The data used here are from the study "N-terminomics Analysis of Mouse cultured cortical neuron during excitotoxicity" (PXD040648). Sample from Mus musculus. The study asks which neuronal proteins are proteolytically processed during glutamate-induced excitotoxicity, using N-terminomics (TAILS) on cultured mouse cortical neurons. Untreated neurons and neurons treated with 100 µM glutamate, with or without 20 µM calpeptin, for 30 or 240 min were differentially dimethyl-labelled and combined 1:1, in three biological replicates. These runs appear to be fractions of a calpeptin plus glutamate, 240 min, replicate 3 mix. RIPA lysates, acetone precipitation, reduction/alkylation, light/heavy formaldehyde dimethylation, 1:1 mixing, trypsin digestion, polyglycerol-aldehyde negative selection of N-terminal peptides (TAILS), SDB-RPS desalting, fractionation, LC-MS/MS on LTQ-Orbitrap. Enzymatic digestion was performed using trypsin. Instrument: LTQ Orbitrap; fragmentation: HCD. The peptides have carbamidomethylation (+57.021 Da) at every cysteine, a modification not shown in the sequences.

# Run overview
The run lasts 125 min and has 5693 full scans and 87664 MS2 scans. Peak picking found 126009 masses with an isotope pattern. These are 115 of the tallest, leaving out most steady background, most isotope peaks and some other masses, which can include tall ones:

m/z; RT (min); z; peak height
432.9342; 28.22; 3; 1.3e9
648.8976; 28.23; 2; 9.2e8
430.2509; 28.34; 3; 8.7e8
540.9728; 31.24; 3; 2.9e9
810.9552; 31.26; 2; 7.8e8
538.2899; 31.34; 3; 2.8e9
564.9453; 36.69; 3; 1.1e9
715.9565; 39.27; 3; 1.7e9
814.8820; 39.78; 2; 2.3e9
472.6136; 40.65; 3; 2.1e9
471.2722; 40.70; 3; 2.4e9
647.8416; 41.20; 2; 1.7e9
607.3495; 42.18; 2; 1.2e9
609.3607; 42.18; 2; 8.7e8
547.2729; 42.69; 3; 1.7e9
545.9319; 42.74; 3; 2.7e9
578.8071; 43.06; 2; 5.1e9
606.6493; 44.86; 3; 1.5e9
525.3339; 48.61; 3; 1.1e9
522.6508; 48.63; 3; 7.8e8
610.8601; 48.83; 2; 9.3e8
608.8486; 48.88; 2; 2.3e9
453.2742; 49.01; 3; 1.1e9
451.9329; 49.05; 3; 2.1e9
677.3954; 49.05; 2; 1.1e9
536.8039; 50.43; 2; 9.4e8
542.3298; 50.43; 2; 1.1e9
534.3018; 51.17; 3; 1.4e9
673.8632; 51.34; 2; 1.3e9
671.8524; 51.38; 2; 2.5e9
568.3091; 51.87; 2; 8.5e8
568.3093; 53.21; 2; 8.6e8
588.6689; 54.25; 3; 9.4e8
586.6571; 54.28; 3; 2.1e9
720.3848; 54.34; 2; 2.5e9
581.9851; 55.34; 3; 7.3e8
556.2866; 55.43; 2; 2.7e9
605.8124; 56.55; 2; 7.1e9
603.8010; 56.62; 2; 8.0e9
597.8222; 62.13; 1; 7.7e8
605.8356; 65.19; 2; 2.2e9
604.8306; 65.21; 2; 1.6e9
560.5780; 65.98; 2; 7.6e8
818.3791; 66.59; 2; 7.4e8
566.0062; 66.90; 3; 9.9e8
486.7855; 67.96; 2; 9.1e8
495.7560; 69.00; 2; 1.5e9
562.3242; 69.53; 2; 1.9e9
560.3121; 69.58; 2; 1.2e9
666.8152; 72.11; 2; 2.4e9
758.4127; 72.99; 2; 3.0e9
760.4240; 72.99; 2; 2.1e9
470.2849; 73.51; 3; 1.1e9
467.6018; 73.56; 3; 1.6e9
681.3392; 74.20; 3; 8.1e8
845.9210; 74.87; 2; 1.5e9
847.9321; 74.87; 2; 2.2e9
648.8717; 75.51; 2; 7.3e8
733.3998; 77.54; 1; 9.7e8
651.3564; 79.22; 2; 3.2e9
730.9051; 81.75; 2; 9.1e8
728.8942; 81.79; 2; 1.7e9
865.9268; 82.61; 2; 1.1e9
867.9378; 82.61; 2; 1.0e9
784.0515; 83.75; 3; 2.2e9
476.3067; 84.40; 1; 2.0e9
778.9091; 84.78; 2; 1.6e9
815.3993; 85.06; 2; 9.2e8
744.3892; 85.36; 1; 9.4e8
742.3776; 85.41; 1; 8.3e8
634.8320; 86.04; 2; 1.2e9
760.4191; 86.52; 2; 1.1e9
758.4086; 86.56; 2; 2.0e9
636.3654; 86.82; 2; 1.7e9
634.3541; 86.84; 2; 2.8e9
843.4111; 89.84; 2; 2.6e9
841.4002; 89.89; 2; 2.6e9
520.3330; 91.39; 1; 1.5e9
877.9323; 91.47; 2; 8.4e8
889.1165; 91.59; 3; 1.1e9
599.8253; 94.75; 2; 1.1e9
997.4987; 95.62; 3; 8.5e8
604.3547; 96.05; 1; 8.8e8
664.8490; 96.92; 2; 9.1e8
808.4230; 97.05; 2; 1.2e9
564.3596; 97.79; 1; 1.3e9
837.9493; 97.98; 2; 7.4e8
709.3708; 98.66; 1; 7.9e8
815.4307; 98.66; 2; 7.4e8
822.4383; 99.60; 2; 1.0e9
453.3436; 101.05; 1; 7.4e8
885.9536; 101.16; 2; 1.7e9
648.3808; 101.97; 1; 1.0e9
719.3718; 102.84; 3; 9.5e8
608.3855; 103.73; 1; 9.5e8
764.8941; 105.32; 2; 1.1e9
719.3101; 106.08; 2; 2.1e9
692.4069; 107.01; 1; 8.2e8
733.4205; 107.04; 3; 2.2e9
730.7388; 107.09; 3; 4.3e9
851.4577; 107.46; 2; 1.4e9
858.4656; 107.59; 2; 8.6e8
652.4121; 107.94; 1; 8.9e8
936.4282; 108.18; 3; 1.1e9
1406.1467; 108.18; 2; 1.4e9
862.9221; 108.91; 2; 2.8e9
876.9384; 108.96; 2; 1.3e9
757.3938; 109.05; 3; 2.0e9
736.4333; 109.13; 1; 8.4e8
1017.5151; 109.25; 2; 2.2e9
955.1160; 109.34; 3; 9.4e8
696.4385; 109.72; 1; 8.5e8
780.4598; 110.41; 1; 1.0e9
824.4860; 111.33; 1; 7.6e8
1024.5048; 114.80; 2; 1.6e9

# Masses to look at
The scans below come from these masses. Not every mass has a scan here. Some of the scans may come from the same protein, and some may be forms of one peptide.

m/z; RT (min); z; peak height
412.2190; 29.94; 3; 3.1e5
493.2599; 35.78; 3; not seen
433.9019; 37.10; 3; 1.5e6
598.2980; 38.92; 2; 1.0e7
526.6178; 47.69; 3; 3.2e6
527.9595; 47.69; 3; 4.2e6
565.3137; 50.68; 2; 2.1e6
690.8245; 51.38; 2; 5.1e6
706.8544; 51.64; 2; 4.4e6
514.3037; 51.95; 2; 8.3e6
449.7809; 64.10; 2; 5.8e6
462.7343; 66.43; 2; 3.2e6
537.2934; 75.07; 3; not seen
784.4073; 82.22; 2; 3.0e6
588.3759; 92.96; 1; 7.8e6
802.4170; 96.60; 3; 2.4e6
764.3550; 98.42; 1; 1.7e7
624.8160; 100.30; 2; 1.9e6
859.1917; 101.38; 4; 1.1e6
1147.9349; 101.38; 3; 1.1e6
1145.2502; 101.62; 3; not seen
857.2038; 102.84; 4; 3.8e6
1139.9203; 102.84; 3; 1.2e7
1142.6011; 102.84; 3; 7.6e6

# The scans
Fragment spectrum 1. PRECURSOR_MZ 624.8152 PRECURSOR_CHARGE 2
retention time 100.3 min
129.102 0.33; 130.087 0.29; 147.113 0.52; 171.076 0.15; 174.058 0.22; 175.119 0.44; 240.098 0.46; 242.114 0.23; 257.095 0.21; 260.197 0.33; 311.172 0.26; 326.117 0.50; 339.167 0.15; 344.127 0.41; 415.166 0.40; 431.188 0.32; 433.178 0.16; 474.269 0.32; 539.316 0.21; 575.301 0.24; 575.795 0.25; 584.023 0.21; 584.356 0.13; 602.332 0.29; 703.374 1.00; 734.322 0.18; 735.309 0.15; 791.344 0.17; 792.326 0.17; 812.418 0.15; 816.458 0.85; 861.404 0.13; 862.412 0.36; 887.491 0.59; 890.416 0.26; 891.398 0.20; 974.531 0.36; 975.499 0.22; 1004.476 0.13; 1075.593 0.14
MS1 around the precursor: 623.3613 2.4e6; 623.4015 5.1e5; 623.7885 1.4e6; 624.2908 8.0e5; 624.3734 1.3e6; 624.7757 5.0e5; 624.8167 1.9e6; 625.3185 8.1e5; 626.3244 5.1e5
Proposed peptide: (+42.01)-MTSALTQGLER - 99%
Source protein: Ragulator complex protein LAMTOR4 (Lamtor4, Q8CF66)
Annotated peaks: 175.119 y1; 474.269 y4; 602.332 y5; 703.374 y6; 816.458 y7; 887.491 y8; 974.531 y9; 1075.593 y10; 174.058 b1; 433.178 b4; 257.095 b2-H2O; 344.127 b3-H2O; 415.166 b4-H2O

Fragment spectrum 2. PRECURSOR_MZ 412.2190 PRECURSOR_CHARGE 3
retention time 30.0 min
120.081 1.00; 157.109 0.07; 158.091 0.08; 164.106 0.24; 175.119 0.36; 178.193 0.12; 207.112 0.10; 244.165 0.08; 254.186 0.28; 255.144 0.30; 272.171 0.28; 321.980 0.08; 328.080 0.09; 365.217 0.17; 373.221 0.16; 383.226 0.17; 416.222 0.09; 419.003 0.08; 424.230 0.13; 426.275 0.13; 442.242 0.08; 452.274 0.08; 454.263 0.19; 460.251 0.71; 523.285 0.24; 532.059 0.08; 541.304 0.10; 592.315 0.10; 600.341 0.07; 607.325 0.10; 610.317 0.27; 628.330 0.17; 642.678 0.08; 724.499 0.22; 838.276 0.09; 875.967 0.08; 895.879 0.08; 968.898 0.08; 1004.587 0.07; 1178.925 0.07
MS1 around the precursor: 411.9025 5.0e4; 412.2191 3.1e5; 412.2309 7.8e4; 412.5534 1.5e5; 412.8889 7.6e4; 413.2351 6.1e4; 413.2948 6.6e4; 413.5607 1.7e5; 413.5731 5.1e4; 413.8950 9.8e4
Proposed peptide: K(+28.03)PEASSFSTPR - 85%
Source protein: Ribosomal L1 domain-containing protein 1 (Rsl1d1, Q8BVY0)
Annotated peaks: 175.119 y1; 272.171 y2; 373.221 y3; 460.251 y4; 607.325 y5; 254.186 b2; 383.226 b3; 454.263 b4; 541.304 b5; 628.330 b6; 157.109 y1-H2O; 158.091 y1-NH3; 255.144 y2-NH3; 442.242 y4-H2O; 365.217 b3-H2O; 523.285 b5-H2O; 610.317 b6-H2O; 120.081 imm. F

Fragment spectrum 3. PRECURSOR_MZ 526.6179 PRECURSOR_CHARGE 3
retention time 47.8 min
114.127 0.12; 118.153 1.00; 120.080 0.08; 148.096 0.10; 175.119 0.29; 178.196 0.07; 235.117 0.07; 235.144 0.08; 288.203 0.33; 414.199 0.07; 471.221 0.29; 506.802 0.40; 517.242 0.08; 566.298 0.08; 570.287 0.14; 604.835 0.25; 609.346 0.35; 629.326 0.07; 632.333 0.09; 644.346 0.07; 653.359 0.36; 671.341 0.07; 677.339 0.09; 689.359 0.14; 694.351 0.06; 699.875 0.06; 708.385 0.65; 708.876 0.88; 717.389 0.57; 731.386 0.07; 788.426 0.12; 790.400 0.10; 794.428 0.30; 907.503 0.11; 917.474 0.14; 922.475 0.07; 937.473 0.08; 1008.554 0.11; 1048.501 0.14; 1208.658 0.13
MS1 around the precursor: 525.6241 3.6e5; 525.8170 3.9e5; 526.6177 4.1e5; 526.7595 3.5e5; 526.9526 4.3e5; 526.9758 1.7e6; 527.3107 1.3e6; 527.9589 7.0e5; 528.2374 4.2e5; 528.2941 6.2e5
Proposed peptide: (+28.03)-AGGEAGVTLGQPHLSR - 40%
Source protein: Eukaryotic translation initiation factor 2 subunit 3, Y-linked (Eif2s3y, Q9Z0N2), if the peptide is right
Annotated peaks: 175.119 y1; 609.346 y5; 794.428 y7; 907.503 y8; 1008.554 y9; 414.199 b5; 471.221 b6; 570.287 b7; 671.341 b8; 731.386 y15-NH3++

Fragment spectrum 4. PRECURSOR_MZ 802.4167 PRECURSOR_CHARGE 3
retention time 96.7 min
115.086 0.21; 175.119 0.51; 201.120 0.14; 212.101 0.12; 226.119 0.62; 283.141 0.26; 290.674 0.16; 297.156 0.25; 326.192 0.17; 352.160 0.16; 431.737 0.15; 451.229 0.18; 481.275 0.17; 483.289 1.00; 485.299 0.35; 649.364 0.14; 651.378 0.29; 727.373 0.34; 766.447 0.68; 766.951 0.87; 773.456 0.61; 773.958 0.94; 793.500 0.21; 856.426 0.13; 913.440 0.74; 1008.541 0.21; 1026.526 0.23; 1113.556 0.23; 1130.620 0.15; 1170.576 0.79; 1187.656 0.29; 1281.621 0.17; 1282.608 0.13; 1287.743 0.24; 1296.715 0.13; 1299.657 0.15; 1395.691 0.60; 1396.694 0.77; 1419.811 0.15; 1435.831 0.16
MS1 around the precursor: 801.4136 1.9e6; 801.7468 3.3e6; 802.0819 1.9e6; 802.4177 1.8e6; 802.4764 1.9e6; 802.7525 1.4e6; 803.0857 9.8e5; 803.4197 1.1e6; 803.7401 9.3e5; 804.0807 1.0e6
Proposed peptide: (+32.06)-VAGPQPAQTGAPQGSLGEYLFER - 40%
Source protein: Ferritin light chain 1 (Ftl1, P29391), if the peptide is right
Annotated peaks: 175.119 y1; 451.229 y3; 226.119 y3++; 727.373 y5; 856.426 y6; 913.440 y7; 1026.526 y8; 1113.556 y9; 1170.576 y10; 1395.691 y12; 485.299 b5; 1281.621 y11-NH3; 283.141 int GPQ; 297.156 int QPA; 1396.694 y12 isotope

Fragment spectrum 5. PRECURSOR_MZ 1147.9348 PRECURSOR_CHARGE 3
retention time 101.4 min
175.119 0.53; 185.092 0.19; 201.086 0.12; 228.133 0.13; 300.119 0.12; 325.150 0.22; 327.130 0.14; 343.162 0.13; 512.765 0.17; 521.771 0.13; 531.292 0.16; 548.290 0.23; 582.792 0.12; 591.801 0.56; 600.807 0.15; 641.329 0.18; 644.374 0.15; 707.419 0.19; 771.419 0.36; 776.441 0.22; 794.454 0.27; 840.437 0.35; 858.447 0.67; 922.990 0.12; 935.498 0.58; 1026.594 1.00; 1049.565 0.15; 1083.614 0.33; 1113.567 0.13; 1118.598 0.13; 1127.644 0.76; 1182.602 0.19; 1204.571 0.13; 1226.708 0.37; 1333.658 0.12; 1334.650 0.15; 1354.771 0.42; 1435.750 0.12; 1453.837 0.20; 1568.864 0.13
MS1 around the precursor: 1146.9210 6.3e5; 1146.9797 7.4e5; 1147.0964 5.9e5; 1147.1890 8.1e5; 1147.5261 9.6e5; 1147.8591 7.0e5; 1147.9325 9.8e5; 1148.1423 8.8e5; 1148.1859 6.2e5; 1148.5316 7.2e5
Proposed peptide: (+32.06)-M(+15.99)K(+32.06)GSASESPSASVAEATTTDVQVTPTALLQLDR - 40%
Source protein: Ribosomal L1 domain-containing protein 1 (Rsl1d1, Q8BVY0), if the peptide is right
Annotated peaks: 175.119 y1; 531.292 y4; 644.374 y5; 1026.594 y9; 1127.644 y10; 1226.708 y11; 1354.771 y12; 1453.837 y13; 1568.864 y14; 771.419 b7; 858.447 b8; 521.771 b10++; 1113.567 b11; 600.807 b12++; 707.419 b7-CH4SO; 794.454 b8-CH4SO; 840.437 b8-H2O; 512.765 b10-H2O++; 548.290 b11-H2O++; 1182.602 b12-H2O; 591.801 b12-H2O++; 641.329 b13-H2O++; 1435.750 b15-CH4SO; 1334.650 b27-NH3++; 185.092 int SP; 201.086 int AE; 228.133 int VQ; 343.162 int DVQ

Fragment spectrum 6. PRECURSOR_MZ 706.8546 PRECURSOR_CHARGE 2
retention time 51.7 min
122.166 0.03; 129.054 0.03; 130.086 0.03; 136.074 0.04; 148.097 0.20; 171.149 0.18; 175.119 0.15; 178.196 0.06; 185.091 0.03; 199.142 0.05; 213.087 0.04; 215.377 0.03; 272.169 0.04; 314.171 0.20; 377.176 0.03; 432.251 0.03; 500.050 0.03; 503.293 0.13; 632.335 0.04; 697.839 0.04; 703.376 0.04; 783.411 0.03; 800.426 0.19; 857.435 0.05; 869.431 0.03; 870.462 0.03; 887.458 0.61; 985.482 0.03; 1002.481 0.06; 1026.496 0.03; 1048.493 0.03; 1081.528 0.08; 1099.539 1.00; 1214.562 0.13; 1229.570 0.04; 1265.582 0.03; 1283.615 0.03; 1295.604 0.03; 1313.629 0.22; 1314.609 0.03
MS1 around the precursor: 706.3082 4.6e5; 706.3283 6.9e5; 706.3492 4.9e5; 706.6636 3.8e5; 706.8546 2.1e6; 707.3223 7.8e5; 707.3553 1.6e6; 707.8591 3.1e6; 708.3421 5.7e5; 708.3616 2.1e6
Proposed peptide: (+28.03)-AVDPDSPAEASGLR - 90%
Source protein: Na(+)/H(+) exchange regulatory cofactor NHE-RF1 (Nherf1, P70441)
Annotated peaks: 175.119 y1; 503.293 y5; 632.335 y6; 703.376 y7; 800.426 y8; 887.458 y9; 1002.481 y10; 1099.539 y11; 1214.562 y12; 1313.629 y13; 199.142 b2; 314.171 b3; 1081.528 y11-H2O; 171.149 a2; 185.091 int SP; 213.087 int DP

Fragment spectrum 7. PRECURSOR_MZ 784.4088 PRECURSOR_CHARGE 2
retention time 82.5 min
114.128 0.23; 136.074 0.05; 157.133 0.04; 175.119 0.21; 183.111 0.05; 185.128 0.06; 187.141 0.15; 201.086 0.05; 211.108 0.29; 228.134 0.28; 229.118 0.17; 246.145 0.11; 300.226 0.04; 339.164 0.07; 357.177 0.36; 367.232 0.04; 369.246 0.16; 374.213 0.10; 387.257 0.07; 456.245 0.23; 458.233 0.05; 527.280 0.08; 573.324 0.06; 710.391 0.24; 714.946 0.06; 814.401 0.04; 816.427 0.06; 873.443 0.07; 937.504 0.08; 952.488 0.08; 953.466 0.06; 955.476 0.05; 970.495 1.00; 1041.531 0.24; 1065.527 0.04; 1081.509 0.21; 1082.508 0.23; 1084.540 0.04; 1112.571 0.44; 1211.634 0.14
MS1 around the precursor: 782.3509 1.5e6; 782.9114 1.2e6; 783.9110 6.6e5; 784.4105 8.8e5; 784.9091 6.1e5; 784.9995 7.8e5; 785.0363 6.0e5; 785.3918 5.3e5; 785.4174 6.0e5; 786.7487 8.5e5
Proposed peptide: (+42.01)-SVQVAAPGSTGLGPER - 99%
Source protein: Kinesin light chain 3 (Klc3, Q91W40)
Annotated peaks: 175.119 y1; 458.233 y4; 816.427 y8; 873.443 y9; 970.495 y10; 1041.531 y11; 1112.571 y12; 1211.634 y13; 229.118 b2; 357.177 b3; 456.245 b4; 527.280 b5; 952.488 y10-H2O; 953.466 y10-NH3; 211.108 b2-H2O; 339.164 b3-H2O; 228.134 int VQ

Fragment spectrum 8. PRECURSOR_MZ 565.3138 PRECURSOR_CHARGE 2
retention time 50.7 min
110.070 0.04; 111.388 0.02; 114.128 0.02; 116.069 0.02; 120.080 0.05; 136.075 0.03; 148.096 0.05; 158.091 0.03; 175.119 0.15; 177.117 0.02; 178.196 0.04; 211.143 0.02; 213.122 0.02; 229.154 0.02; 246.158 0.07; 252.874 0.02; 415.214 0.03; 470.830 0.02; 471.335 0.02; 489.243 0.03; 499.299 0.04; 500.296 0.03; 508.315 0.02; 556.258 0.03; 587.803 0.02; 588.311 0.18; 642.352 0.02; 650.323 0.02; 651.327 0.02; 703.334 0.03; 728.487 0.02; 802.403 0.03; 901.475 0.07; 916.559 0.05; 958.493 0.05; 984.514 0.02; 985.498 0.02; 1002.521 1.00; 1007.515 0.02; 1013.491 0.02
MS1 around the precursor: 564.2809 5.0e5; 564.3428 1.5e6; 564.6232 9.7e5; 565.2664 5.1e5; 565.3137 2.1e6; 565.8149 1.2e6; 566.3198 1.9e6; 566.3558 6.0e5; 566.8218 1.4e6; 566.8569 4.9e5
Proposed peptide: (+28.03)-VTVVDVNEAR - 90%
Source protein: UDP-glucose 6-dehydrogenase (Ugdh, O70475)
Annotated peaks: 175.119 y1; 246.158 y2; 489.243 y4; 588.311 y5; 703.334 y6; 802.403 y7; 901.475 y8; 1002.521 y9; 229.154 b2; 158.091 y1-NH3; 984.514 y9-H2O; 985.498 y9-NH3; 211.143 b2-H2O

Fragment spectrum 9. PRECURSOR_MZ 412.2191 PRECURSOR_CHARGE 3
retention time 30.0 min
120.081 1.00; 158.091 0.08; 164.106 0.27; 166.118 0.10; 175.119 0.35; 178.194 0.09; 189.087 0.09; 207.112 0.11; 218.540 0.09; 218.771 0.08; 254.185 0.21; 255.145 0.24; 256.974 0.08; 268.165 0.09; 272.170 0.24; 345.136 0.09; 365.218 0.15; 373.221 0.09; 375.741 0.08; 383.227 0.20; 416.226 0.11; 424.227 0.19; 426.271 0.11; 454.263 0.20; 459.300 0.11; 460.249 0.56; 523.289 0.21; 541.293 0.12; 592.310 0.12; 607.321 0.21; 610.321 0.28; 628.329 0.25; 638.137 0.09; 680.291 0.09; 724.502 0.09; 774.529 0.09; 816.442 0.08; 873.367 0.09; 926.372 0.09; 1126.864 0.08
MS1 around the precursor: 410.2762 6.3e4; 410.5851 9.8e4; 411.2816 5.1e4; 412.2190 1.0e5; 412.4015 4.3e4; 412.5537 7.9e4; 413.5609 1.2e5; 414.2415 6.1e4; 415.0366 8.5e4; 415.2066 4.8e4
The same precursor as scan 2 and at about the same time. The peaks in common include that scan's b4, b5, b6, y1, y2, y3, y4 and y5.
Proposed peptide: K(+28.03)PEASSFSTPR - 85%
Source protein: Ribosomal L1 domain-containing protein 1 (Rsl1d1, Q8BVY0)
Annotated peaks: 175.119 y1; 272.170 y2; 373.221 y3; 460.249 y4; 607.321 y5; 254.185 b2; 383.227 b3; 454.263 b4; 541.293 b5; 628.329 b6; 158.091 y1-NH3; 255.145 y2-NH3; 365.218 b3-H2O; 523.289 b5-H2O; 610.321 b6-H2O; 426.271 a4; 189.087 int ST; 120.081 imm. F

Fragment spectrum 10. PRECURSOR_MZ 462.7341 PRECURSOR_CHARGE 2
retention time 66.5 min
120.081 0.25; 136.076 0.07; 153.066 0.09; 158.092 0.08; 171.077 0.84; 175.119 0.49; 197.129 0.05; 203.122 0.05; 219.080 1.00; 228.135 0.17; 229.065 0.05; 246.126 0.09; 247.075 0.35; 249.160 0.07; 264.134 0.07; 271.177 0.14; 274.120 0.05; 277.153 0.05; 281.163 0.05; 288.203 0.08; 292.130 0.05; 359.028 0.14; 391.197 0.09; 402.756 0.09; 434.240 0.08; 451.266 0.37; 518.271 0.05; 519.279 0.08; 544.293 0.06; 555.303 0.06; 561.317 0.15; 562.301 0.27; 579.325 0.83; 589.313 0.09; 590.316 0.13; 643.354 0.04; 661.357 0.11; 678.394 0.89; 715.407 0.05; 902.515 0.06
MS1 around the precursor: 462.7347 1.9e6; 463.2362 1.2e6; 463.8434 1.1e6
Proposed peptide: DMVQYLR - 99%
Source protein: Isoamyl acetate-hydrolyzing esterase 1 homolog (Iah1, Q9DB29)
Annotated peaks: 175.119 y1; 288.203 y2; 451.266 y3; 579.325 y4; 678.394 y5; 247.075 b2; 158.092 y1-NH3; 271.177 y2-NH3; 434.240 y3-NH3; 561.317 y4-H2O; 562.301 y4-NH3; 229.065 b2-H2O; 219.080 a2; 228.135 int VQ; 249.160 int YL-CO; 264.134 int QY-CO; 277.153 int YL; 292.130 int QY; 391.197 int VQY; 136.076 imm. Y

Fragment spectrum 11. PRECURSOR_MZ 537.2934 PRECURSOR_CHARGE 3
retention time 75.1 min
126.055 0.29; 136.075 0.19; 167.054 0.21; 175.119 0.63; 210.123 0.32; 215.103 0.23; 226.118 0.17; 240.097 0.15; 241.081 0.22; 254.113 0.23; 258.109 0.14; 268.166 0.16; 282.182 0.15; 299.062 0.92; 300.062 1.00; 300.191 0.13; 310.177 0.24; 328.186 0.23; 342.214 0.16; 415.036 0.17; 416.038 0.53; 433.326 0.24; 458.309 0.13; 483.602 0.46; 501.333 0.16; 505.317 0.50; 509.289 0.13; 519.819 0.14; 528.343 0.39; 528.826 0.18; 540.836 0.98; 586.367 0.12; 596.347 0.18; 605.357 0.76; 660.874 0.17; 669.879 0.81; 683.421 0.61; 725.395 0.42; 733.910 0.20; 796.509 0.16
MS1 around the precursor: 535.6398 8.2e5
Proposed peptide: (+42.01)-TQEEAGRLPQVLAR - 99%
Source protein: Methyltransferase like 27 (Mettl27, Q8BGM4)
Annotated peaks: 175.119 y1; 458.309 y4; 586.367 y5; 683.421 y6; 342.214 y6++; 796.509 y7; 505.317 y9++; 540.836 y10++; 605.357 y11++; 669.879 y12++; 733.910 y13++; 596.347 y11-H2O++; 660.874 y12-H2O++; 725.395 y13-NH3++; 254.113 b2-H2O; 226.118 int PQ; 240.097 int QE-H2O; 258.109 int QE

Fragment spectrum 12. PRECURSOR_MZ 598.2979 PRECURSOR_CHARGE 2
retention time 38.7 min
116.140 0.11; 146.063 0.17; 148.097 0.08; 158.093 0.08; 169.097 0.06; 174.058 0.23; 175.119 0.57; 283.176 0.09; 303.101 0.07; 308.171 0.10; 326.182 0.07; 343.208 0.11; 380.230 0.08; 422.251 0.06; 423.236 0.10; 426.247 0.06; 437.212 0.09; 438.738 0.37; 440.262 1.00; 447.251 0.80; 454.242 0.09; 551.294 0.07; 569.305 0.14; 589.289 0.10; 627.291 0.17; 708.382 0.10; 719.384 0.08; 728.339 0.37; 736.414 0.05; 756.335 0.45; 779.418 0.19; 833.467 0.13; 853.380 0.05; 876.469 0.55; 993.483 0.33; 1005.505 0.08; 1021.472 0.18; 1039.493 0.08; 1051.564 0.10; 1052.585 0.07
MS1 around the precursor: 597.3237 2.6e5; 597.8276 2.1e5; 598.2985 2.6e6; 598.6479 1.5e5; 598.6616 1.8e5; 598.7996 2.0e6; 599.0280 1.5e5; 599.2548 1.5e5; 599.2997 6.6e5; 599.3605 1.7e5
Proposed peptide: (+42.01)-MEPAREPPAR - 99%
Source protein: C-type lectin domain family 2 member L (Clec2l, P0C7M9)
Annotated peaks: 175.119 y1; 343.208 y3; 440.262 y4; 569.305 y5; 447.251 y8++; 174.058 b1; 303.101 b2; 627.291 b5; 756.335 b6; 853.380 b7; 1021.472 b9; 158.093 y1-NH3; 326.182 y3-NH3; 422.251 y4-H2O; 423.236 y4-NH3; 551.294 y5-H2O; 708.382 y6-NH3; 779.418 y7-NH3; 876.469 y8-NH3; 438.738 y8-NH3++; 1005.505 y9-NH3; 146.063 a1; 728.339 a6; 993.483 a9; 589.289 p-H2O++; 169.097 int PA; 454.242 int EPAR

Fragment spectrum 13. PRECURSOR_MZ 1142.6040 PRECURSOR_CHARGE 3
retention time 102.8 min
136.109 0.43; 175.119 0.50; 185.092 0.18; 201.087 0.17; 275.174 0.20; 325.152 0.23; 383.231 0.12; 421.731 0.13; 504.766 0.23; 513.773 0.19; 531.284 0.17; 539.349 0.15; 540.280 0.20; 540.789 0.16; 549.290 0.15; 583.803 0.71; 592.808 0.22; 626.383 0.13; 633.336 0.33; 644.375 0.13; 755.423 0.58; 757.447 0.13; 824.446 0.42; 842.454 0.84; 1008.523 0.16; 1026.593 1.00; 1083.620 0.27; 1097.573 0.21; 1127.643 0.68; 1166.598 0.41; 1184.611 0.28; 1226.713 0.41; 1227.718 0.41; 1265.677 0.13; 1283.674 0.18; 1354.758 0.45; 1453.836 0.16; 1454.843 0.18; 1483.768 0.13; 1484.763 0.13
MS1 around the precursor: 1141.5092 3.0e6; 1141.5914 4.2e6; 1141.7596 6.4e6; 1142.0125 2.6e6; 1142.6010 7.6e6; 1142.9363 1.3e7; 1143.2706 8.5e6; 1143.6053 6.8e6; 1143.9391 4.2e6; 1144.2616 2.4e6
Proposed peptide: (+32.06)-MK(+32.06)GSASESPSASVAEATTTDVQVTPTALLQLDR - 90%
Source protein: Ribosomal L1 domain-containing protein 1 (Rsl1d1, Q8BVY0)
Annotated peaks: 175.119 y1; 531.284 y4; 644.375 y5; 757.447 y6; 1026.593 y9; 1127.643 y10; 1226.713 y11; 1354.758 y12; 1453.836 y13; 539.349 b5; 626.383 b6; 755.423 b7; 842.454 b8; 421.731 b8++; 513.773 b10++; 1097.573 b11; 549.290 b11++; 1184.611 b12; 592.808 b12++; 1283.674 b13; 1483.768 b15; 824.446 b8-H2O; 1008.523 b10-H2O; 504.766 b10-H2O++; 540.280 b11-H2O++; 1166.598 b12-H2O; 583.803 b12-H2O++; 1265.677 b13-H2O; 633.336 b13-H2O++; 136.109 a1; 185.092 int SP; 201.087 int AE; 383.231 int PTAL; 1227.718 y11 isotope; 1454.843 y13 isotope; 1484.763 b15 isotope

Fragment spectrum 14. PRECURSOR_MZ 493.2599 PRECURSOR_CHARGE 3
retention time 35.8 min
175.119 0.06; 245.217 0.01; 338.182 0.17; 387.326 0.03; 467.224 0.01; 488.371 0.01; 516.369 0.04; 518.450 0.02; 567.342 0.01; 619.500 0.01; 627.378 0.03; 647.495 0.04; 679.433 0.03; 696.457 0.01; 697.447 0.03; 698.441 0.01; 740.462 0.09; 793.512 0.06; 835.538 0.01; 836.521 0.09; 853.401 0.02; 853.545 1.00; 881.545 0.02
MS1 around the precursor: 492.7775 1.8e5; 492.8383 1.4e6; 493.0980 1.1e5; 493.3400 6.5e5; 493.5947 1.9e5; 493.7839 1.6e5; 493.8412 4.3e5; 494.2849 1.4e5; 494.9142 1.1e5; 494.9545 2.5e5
Proposed peptide: no reliable match

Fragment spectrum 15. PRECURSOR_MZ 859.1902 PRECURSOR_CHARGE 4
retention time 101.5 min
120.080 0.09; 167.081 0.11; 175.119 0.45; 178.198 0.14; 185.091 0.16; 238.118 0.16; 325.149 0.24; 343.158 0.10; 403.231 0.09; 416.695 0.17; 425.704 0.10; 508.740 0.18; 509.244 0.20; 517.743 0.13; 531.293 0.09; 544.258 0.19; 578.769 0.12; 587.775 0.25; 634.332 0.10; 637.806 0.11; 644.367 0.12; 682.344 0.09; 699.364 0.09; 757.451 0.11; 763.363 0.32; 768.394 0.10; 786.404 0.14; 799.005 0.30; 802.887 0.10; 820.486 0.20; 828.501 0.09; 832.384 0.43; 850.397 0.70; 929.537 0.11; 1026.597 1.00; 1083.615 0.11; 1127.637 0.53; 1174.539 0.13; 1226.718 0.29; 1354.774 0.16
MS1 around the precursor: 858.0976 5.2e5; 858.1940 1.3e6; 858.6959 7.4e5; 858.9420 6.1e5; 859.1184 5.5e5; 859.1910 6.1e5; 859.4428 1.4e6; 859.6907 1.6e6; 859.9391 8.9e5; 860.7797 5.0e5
Against scan 13, this peptide measures about 7.94 Da heavier. Recurring here: that scan's y1, y4, y5, y6, y9, y10, y11 and y12. Shifted by that mass, divided by the ion's charge: scan 13's b6 to 634.332, b7 to 763.363, b8 to 850.397, b8++ to 425.704, b10++ to 517.743.
Proposed peptide: (+28.03)-M(+15.99)K(+28.03)GSASESPSASVAEATTTDVQVTPTALLQLDR - 90%
Source protein: Ribosomal L1 domain-containing protein 1 (Rsl1d1, Q8BVY0)
Annotated peaks: 175.119 y1; 403.231 y3; 531.293 y4; 644.367 y5; 757.451 y6; 828.501 y7; 929.537 y8; 1026.597 y9; 1127.637 y10; 1226.718 y11; 1354.774 y12; 634.332 b6; 763.363 b7; 850.397 b8; 425.704 b8++; 517.743 b10++; 832.384 b17++; 699.364 b7-CH4SO; 786.404 b8-CH4SO; 416.695 b8-H2O++; 508.740 b10-H2O++; 544.258 b11-H2O++; 1174.539 b12-H2O; 587.775 b12-H2O++; 637.806 b13-NH3++; 167.081 int SP-H2O; 185.091 int SP; 343.158 int DVQ; 509.244 b10-H2O++ isotope

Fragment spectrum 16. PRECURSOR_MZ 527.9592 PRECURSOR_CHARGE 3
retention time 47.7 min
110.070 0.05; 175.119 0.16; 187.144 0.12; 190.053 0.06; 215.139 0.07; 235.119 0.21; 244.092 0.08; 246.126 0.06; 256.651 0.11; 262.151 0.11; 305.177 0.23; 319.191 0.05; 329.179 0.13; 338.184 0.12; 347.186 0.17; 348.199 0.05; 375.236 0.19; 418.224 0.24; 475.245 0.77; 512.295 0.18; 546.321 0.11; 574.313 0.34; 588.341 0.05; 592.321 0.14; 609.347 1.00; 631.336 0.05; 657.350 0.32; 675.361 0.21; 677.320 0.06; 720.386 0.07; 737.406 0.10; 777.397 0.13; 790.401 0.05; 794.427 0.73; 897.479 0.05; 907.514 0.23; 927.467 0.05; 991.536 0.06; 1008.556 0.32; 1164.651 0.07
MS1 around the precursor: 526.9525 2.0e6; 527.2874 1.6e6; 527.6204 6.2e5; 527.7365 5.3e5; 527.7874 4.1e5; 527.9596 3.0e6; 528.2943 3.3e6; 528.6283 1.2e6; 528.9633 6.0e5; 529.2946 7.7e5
Proposed peptide: (+32.06)-AGGEAGVTLGQPHLSR - 90%
Source protein: Eukaryotic translation initiation factor 2 subunit 3, Y-linked (Eif2s3y, Q9Z0N2)
Annotated peaks: 175.119 y1; 262.151 y2; 375.236 y3; 512.295 y4; 256.651 y4++; 609.347 y5; 305.177 y5++; 737.406 y6; 794.427 y7; 907.514 y8; 1008.556 y9; 1164.651 y11; 347.186 b4; 418.224 b5; 475.245 b6; 574.313 b7; 675.361 b8; 592.321 y5-NH3; 720.386 y6-NH3; 777.397 y7-NH3; 991.536 y9-NH3; 329.179 b4-H2O; 657.350 b8-H2O; 319.191 a4; 546.321 a7; 187.144 int TL-CO; 215.139 int TL; 235.119 int PH; 244.092 int GGE; 338.184 int HLS; 110.070 imm. H

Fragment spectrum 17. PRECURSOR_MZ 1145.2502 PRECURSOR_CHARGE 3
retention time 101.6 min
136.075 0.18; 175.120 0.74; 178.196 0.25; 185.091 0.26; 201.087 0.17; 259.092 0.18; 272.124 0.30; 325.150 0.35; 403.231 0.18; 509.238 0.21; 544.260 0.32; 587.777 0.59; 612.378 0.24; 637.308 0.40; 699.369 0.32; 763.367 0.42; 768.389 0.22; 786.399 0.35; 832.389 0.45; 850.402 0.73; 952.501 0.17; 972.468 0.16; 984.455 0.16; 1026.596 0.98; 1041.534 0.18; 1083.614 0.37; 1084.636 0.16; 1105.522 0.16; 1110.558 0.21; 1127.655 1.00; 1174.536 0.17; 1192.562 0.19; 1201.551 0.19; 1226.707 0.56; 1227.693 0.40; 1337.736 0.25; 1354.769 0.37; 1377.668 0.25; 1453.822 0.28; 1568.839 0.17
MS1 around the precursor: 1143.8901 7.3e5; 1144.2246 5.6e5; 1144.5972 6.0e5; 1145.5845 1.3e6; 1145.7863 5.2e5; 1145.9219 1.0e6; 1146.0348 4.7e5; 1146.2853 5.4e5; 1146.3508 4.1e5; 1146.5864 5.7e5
Proposed peptide: (+28.03)-M(+15.99)K(+28.03)GSASESPSASVAEATTTDVQVTPTALLQLDR - 40%
Source protein: Ribosomal L1 domain-containing protein 1 (Rsl1d1, Q8BVY0), if the peptide is right
Annotated peaks: 175.120 y1; 403.231 y3; 1026.596 y9; 1127.655 y10; 1226.707 y11; 1354.769 y12; 1453.822 y13; 1568.839 y14; 763.367 b7; 850.402 b8; 1105.522 b11; 1192.562 b12; 832.389 b17++; 1337.736 y12-NH3; 699.369 b7-CH4SO; 786.399 b8-CH4SO; 509.238 b10-NH3++; 544.260 b11-H2O++; 1174.536 b12-H2O; 587.777 b12-H2O++; 637.308 b13-H2O++; 185.091 int SP; 201.087 int AE; 272.124 int SPS

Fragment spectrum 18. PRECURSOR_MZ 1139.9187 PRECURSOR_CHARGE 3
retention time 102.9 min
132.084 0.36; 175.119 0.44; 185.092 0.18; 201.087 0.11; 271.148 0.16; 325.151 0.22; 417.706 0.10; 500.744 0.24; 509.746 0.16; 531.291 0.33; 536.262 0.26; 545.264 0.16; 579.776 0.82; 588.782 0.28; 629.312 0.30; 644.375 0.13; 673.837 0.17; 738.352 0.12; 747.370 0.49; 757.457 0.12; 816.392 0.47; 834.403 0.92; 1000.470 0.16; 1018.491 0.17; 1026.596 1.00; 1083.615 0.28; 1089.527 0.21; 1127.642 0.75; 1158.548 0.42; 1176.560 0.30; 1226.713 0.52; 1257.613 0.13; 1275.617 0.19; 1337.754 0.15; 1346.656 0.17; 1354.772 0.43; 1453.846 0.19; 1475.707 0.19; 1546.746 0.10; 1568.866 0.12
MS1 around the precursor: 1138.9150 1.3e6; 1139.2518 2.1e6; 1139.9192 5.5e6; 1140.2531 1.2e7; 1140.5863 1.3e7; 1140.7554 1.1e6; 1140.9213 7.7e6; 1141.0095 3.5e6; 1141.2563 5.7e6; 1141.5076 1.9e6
Compared with scan 15, this peptide measures about 16.00 Da lighter. The peaks in common include that scan's y1, y5, y6, y9, y10, y11 and y12. Shifted by that mass, divided by the ion's charge: that scan's b7 to 747.370, b8 to 834.403, b8++ to 417.706, b10++ to 509.746.
Proposed peptide: (+28.03)-MK(+28.03)GSASESPSASVAEATTTDVQVTPTALLQLDR - 90%
Source protein: Ribosomal L1 domain-containing protein 1 (Rsl1d1, Q8BVY0)
Annotated peaks: 175.119 y1; 644.375 y5; 757.457 y6; 1026.596 y9; 1127.642 y10; 1226.713 y11; 1354.772 y12; 1453.846 y13; 1568.866 y14; 531.291 b5; 747.370 b7; 834.403 b8; 417.706 b8++; 1018.491 b10; 509.746 b10++; 1089.527 b11; 545.264 b11++; 1176.560 b12; 588.782 b12++; 1275.617 b13; 1346.656 b14; 673.837 b14++; 1475.707 b15; 738.352 b15++; 1546.746 b16; 1337.754 y12-NH3; 816.392 b8-H2O; 1000.470 b10-H2O; 500.744 b10-H2O++; 536.262 b11-H2O++; 1158.548 b12-H2O; 579.776 b12-H2O++; 1257.613 b13-H2O; 629.312 b13-H2O++; 132.084 a1; 185.092 int SP; 201.087 int AE

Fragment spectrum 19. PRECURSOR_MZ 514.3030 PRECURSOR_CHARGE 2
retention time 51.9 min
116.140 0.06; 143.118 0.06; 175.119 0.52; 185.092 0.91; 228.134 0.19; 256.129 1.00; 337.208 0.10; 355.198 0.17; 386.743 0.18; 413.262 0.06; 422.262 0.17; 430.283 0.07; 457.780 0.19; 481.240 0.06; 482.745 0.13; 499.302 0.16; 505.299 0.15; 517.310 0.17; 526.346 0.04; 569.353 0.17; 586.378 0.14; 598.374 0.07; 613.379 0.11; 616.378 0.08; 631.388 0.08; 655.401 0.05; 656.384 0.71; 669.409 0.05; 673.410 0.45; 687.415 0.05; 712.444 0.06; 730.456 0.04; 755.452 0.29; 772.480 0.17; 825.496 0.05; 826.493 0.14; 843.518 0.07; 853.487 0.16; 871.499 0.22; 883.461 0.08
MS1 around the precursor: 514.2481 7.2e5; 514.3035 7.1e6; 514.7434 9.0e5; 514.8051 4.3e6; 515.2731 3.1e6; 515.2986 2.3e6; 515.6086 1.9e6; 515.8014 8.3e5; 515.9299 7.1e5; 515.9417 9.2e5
Proposed peptide: (+42.01)-AAAVSGVVRR - 99%
Source protein: RAB7A-interacting MON1-CCZ1 complex subunit 1 (Rimoc1, Q8BR90)
Annotated peaks: 175.119 y1; 586.378 y5; 673.410 y6; 337.208 y6++; 772.480 y7; 386.743 y7++; 843.518 y8; 422.262 y8++; 457.780 y9++; 185.092 b2; 256.129 b3; 355.198 b4; 853.487 b9; 413.262 y3-NH3; 569.353 y5-NH3; 655.401 y6-H2O; 656.384 y6-NH3; 755.452 y7-NH3; 826.493 y8-NH3; 481.240 b6-H2O; 228.134 a3; 825.496 a9; 505.299 p-H2O++

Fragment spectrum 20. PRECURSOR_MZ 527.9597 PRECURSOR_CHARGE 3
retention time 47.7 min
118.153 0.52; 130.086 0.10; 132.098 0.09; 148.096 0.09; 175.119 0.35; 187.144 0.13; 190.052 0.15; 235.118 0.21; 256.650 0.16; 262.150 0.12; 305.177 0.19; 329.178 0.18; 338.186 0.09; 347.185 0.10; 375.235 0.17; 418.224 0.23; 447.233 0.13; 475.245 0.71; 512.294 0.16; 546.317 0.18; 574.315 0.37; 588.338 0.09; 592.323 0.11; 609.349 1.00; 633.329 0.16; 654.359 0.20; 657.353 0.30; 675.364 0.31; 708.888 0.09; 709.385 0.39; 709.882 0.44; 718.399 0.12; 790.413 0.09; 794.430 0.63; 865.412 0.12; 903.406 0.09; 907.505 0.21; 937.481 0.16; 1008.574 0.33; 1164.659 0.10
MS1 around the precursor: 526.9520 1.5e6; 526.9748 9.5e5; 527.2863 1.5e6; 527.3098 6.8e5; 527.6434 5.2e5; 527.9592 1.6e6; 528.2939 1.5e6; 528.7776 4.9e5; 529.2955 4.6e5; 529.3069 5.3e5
Same precursor as scan 16 and at about the same time. The peaks in common include scan 16's y4, y4++, y5, y5++, y7, y8, y9 and y11.
Proposed peptide: (+32.06)-AGGEAGVTLGQPHLSR - 90%
Source protein: Eukaryotic translation initiation factor 2 subunit 3, Y-linked (Eif2s3y, Q9Z0N2)
Annotated peaks: 175.119 y1; 262.150 y2; 375.235 y3; 512.294 y4; 256.650 y4++; 609.349 y5; 305.177 y5++; 794.430 y7; 907.505 y8; 1008.574 y9; 1164.659 y11; 347.185 b4; 418.224 b5; 475.245 b6; 574.315 b7; 675.364 b8; 592.323 y5-NH3; 329.178 b4-H2O; 657.353 b8-H2O; 546.317 a7; 235.118 int PH

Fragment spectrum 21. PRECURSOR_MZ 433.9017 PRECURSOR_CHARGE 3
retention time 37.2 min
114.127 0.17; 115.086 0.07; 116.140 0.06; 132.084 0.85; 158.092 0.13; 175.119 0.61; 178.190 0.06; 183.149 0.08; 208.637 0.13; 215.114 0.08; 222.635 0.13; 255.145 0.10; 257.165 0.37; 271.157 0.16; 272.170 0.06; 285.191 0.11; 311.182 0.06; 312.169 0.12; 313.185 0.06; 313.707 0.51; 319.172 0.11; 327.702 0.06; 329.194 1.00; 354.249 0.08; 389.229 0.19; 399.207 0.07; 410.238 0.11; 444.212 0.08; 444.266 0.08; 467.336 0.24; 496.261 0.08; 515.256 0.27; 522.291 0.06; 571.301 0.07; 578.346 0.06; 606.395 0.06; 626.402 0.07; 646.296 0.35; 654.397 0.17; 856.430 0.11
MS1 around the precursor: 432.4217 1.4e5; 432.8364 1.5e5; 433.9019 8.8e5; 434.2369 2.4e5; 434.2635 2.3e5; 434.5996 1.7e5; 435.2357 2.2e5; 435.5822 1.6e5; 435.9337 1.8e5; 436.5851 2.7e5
Proposed peptide: (+28.03)-MK(+28.03)QPIMADGPR - 90%
Source protein: Zinc finger E-box-binding homeobox 2 (Zeb2, Q9R0G7)
Annotated peaks: 175.119 y1; 272.170 y2; 329.194 y3; 444.212 y4; 515.256 y5; 646.296 y6; 856.430 y8; 444.266 b3; 222.635 b3++; 271.157 b4++; 654.397 b5; 327.702 b5++; 158.092 y1-NH3; 255.145 y2-NH3; 311.182 y3-H2O; 312.169 y3-NH3; 132.084 a1; 626.402 a5; 285.191 int K(+28.03)Q

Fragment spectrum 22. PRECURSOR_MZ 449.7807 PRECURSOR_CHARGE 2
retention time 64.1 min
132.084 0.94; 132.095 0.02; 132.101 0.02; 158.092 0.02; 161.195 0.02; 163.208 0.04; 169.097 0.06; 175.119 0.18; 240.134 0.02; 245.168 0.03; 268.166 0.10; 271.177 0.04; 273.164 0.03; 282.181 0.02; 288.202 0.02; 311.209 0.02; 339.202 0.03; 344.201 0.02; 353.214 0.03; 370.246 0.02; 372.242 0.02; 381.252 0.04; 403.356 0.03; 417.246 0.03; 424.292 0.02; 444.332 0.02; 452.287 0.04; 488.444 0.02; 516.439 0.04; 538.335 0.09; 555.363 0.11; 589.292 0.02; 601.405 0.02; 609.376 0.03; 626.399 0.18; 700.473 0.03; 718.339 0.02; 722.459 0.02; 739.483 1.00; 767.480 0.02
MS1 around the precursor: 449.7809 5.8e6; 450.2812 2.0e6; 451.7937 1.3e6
Proposed peptide: (+28.03)-MIAPAVLR - 90%
Source protein: Cytochrome c oxidase assembly protein COX16 homolog, mitochondrial (Cox16, Q9CR63)
Annotated peaks: 175.119 y1; 288.202 y2; 555.363 y5; 626.399 y6; 739.483 y7; 370.246 y7++; 273.164 b2; 344.201 b3; 158.092 y1-NH3; 271.177 y2-NH3; 538.335 y5-NH3; 609.376 y6-NH3; 722.459 y7-NH3; 132.084 a1; 245.168 a2; 169.097 int AP; 240.134 int APA; 268.166 int PAV; 282.181 int IAP; 339.202 int APAV; 381.252 int PAVL

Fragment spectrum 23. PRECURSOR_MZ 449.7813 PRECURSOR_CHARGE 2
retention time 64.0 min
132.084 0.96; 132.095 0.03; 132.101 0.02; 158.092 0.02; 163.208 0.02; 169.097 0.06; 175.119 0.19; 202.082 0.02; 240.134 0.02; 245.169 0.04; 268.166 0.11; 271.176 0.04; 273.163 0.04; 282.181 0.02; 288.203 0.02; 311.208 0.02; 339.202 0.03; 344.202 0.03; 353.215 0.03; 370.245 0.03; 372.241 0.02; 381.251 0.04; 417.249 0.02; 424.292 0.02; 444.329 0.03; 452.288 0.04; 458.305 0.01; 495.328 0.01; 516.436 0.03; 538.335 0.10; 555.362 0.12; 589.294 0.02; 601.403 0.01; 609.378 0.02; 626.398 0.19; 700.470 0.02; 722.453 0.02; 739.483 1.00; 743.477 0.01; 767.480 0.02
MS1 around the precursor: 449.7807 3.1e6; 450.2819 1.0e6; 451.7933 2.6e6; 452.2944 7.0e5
Same precursor as scan 22 and at about the same time. The peaks in common include that scan's b2, b3, y1, y2, y5, y6, y7 and y7++.
Proposed peptide: (+28.03)-MIAPAVLR - 90%
Source protein: Cytochrome c oxidase assembly protein COX16 homolog, mitochondrial (Cox16, Q9CR63)
Annotated peaks: 175.119 y1; 288.203 y2; 458.305 y4; 555.362 y5; 626.398 y6; 739.483 y7; 370.245 y7++; 273.163 b2; 344.202 b3; 158.092 y1-NH3; 271.176 y2-NH3; 538.335 y5-NH3; 609.378 y6-NH3; 722.453 y7-NH3; 132.084 a1; 245.169 a2; 169.097 int AP; 240.134 int APA; 268.166 int PAV; 282.181 int IAP; 339.202 int APAV; 381.251 int PAVL

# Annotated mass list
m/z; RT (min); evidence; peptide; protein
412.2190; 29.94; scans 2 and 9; K(+28.03)PEASSFSTPR; Rsl1d1
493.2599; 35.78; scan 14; unlabelled; -
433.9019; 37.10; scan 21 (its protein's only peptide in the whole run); (+28.03)-MK(+28.03)QPIMADGPR; Zeb2 (rests on one peptide)
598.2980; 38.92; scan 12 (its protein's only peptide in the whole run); (+42.01)-MEPAREPPAR; Clec2l (rests on one peptide)
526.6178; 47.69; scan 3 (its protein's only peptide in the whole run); (+28.03)-AGGEAGVTLGQPHLSR (only a guess); Eif2s3y, if the peptide is right (rests on one peptide)
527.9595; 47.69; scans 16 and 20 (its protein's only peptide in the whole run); (+32.06)-AGGEAGVTLGQPHLSR; Eif2s3y (rests on one peptide)
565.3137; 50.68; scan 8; (+28.03)-VTVVDVNEAR; Ugdh
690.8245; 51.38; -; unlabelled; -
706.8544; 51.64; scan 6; (+28.03)-AVDPDSPAEASGLR; Nherf1
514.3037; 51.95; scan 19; (+42.01)-AAAVSGVVRR; Rimoc1
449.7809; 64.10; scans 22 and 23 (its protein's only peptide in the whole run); (+28.03)-MIAPAVLR; Cox16 (rests on one peptide)
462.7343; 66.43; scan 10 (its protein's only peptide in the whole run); DMVQYLR; Iah1 (rests on one peptide)
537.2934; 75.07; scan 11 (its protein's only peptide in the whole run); (+42.01)-TQEEAGRLPQVLAR; Mettl27 (rests on one peptide)
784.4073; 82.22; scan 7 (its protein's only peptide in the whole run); (+42.01)-SVQVAAPGSTGLGPER; Klc3 (rests on one peptide)
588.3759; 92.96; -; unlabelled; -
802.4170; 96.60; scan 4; (+32.06)-VAGPQPAQTGAPQGSLGEYLFER (only a guess); Ftl1, if the peptide is right
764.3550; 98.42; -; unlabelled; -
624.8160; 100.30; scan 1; (+42.01)-MTSALTQGLER; Lamtor4
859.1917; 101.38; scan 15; (+28.03)-M(+15.99)K(+28.03)GSASESPSASVAEATTTDVQVTPTALLQLDR; Rsl1d1
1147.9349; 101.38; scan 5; (+32.06)-M(+15.99)K(+32.06)GSASESPSASVAEATTTDVQVTPTALLQLDR (only a guess); Rsl1d1, if the peptide is right
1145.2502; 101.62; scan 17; (+28.03)-M(+15.99)K(+28.03)GSASESPSASVAEATTTDVQVTPTALLQLDR (only a guess); Rsl1d1, if the peptide is right
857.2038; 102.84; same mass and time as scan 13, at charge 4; (+32.06)-MK(+32.06)GSASESPSASVAEATTTDVQVTPTALLQLDR; Rsl1d1
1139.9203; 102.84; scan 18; (+28.03)-MK(+28.03)GSASESPSASVAEATTTDVQVTPTALLQLDR; Rsl1d1
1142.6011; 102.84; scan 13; (+32.06)-MK(+32.06)GSASESPSASVAEATTTDVQVTPTALLQLDR; Rsl1d1

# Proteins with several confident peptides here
- Scans 2, 9, 13, 15 and 18: 2 peptides of Ribosomal L1 domain-containing protein 1 (Rsl1d1, Q8BVY0). These scans cover residues 1-33 and 421-431 of its 452 residues. Scans 5 and 17 may belong here too.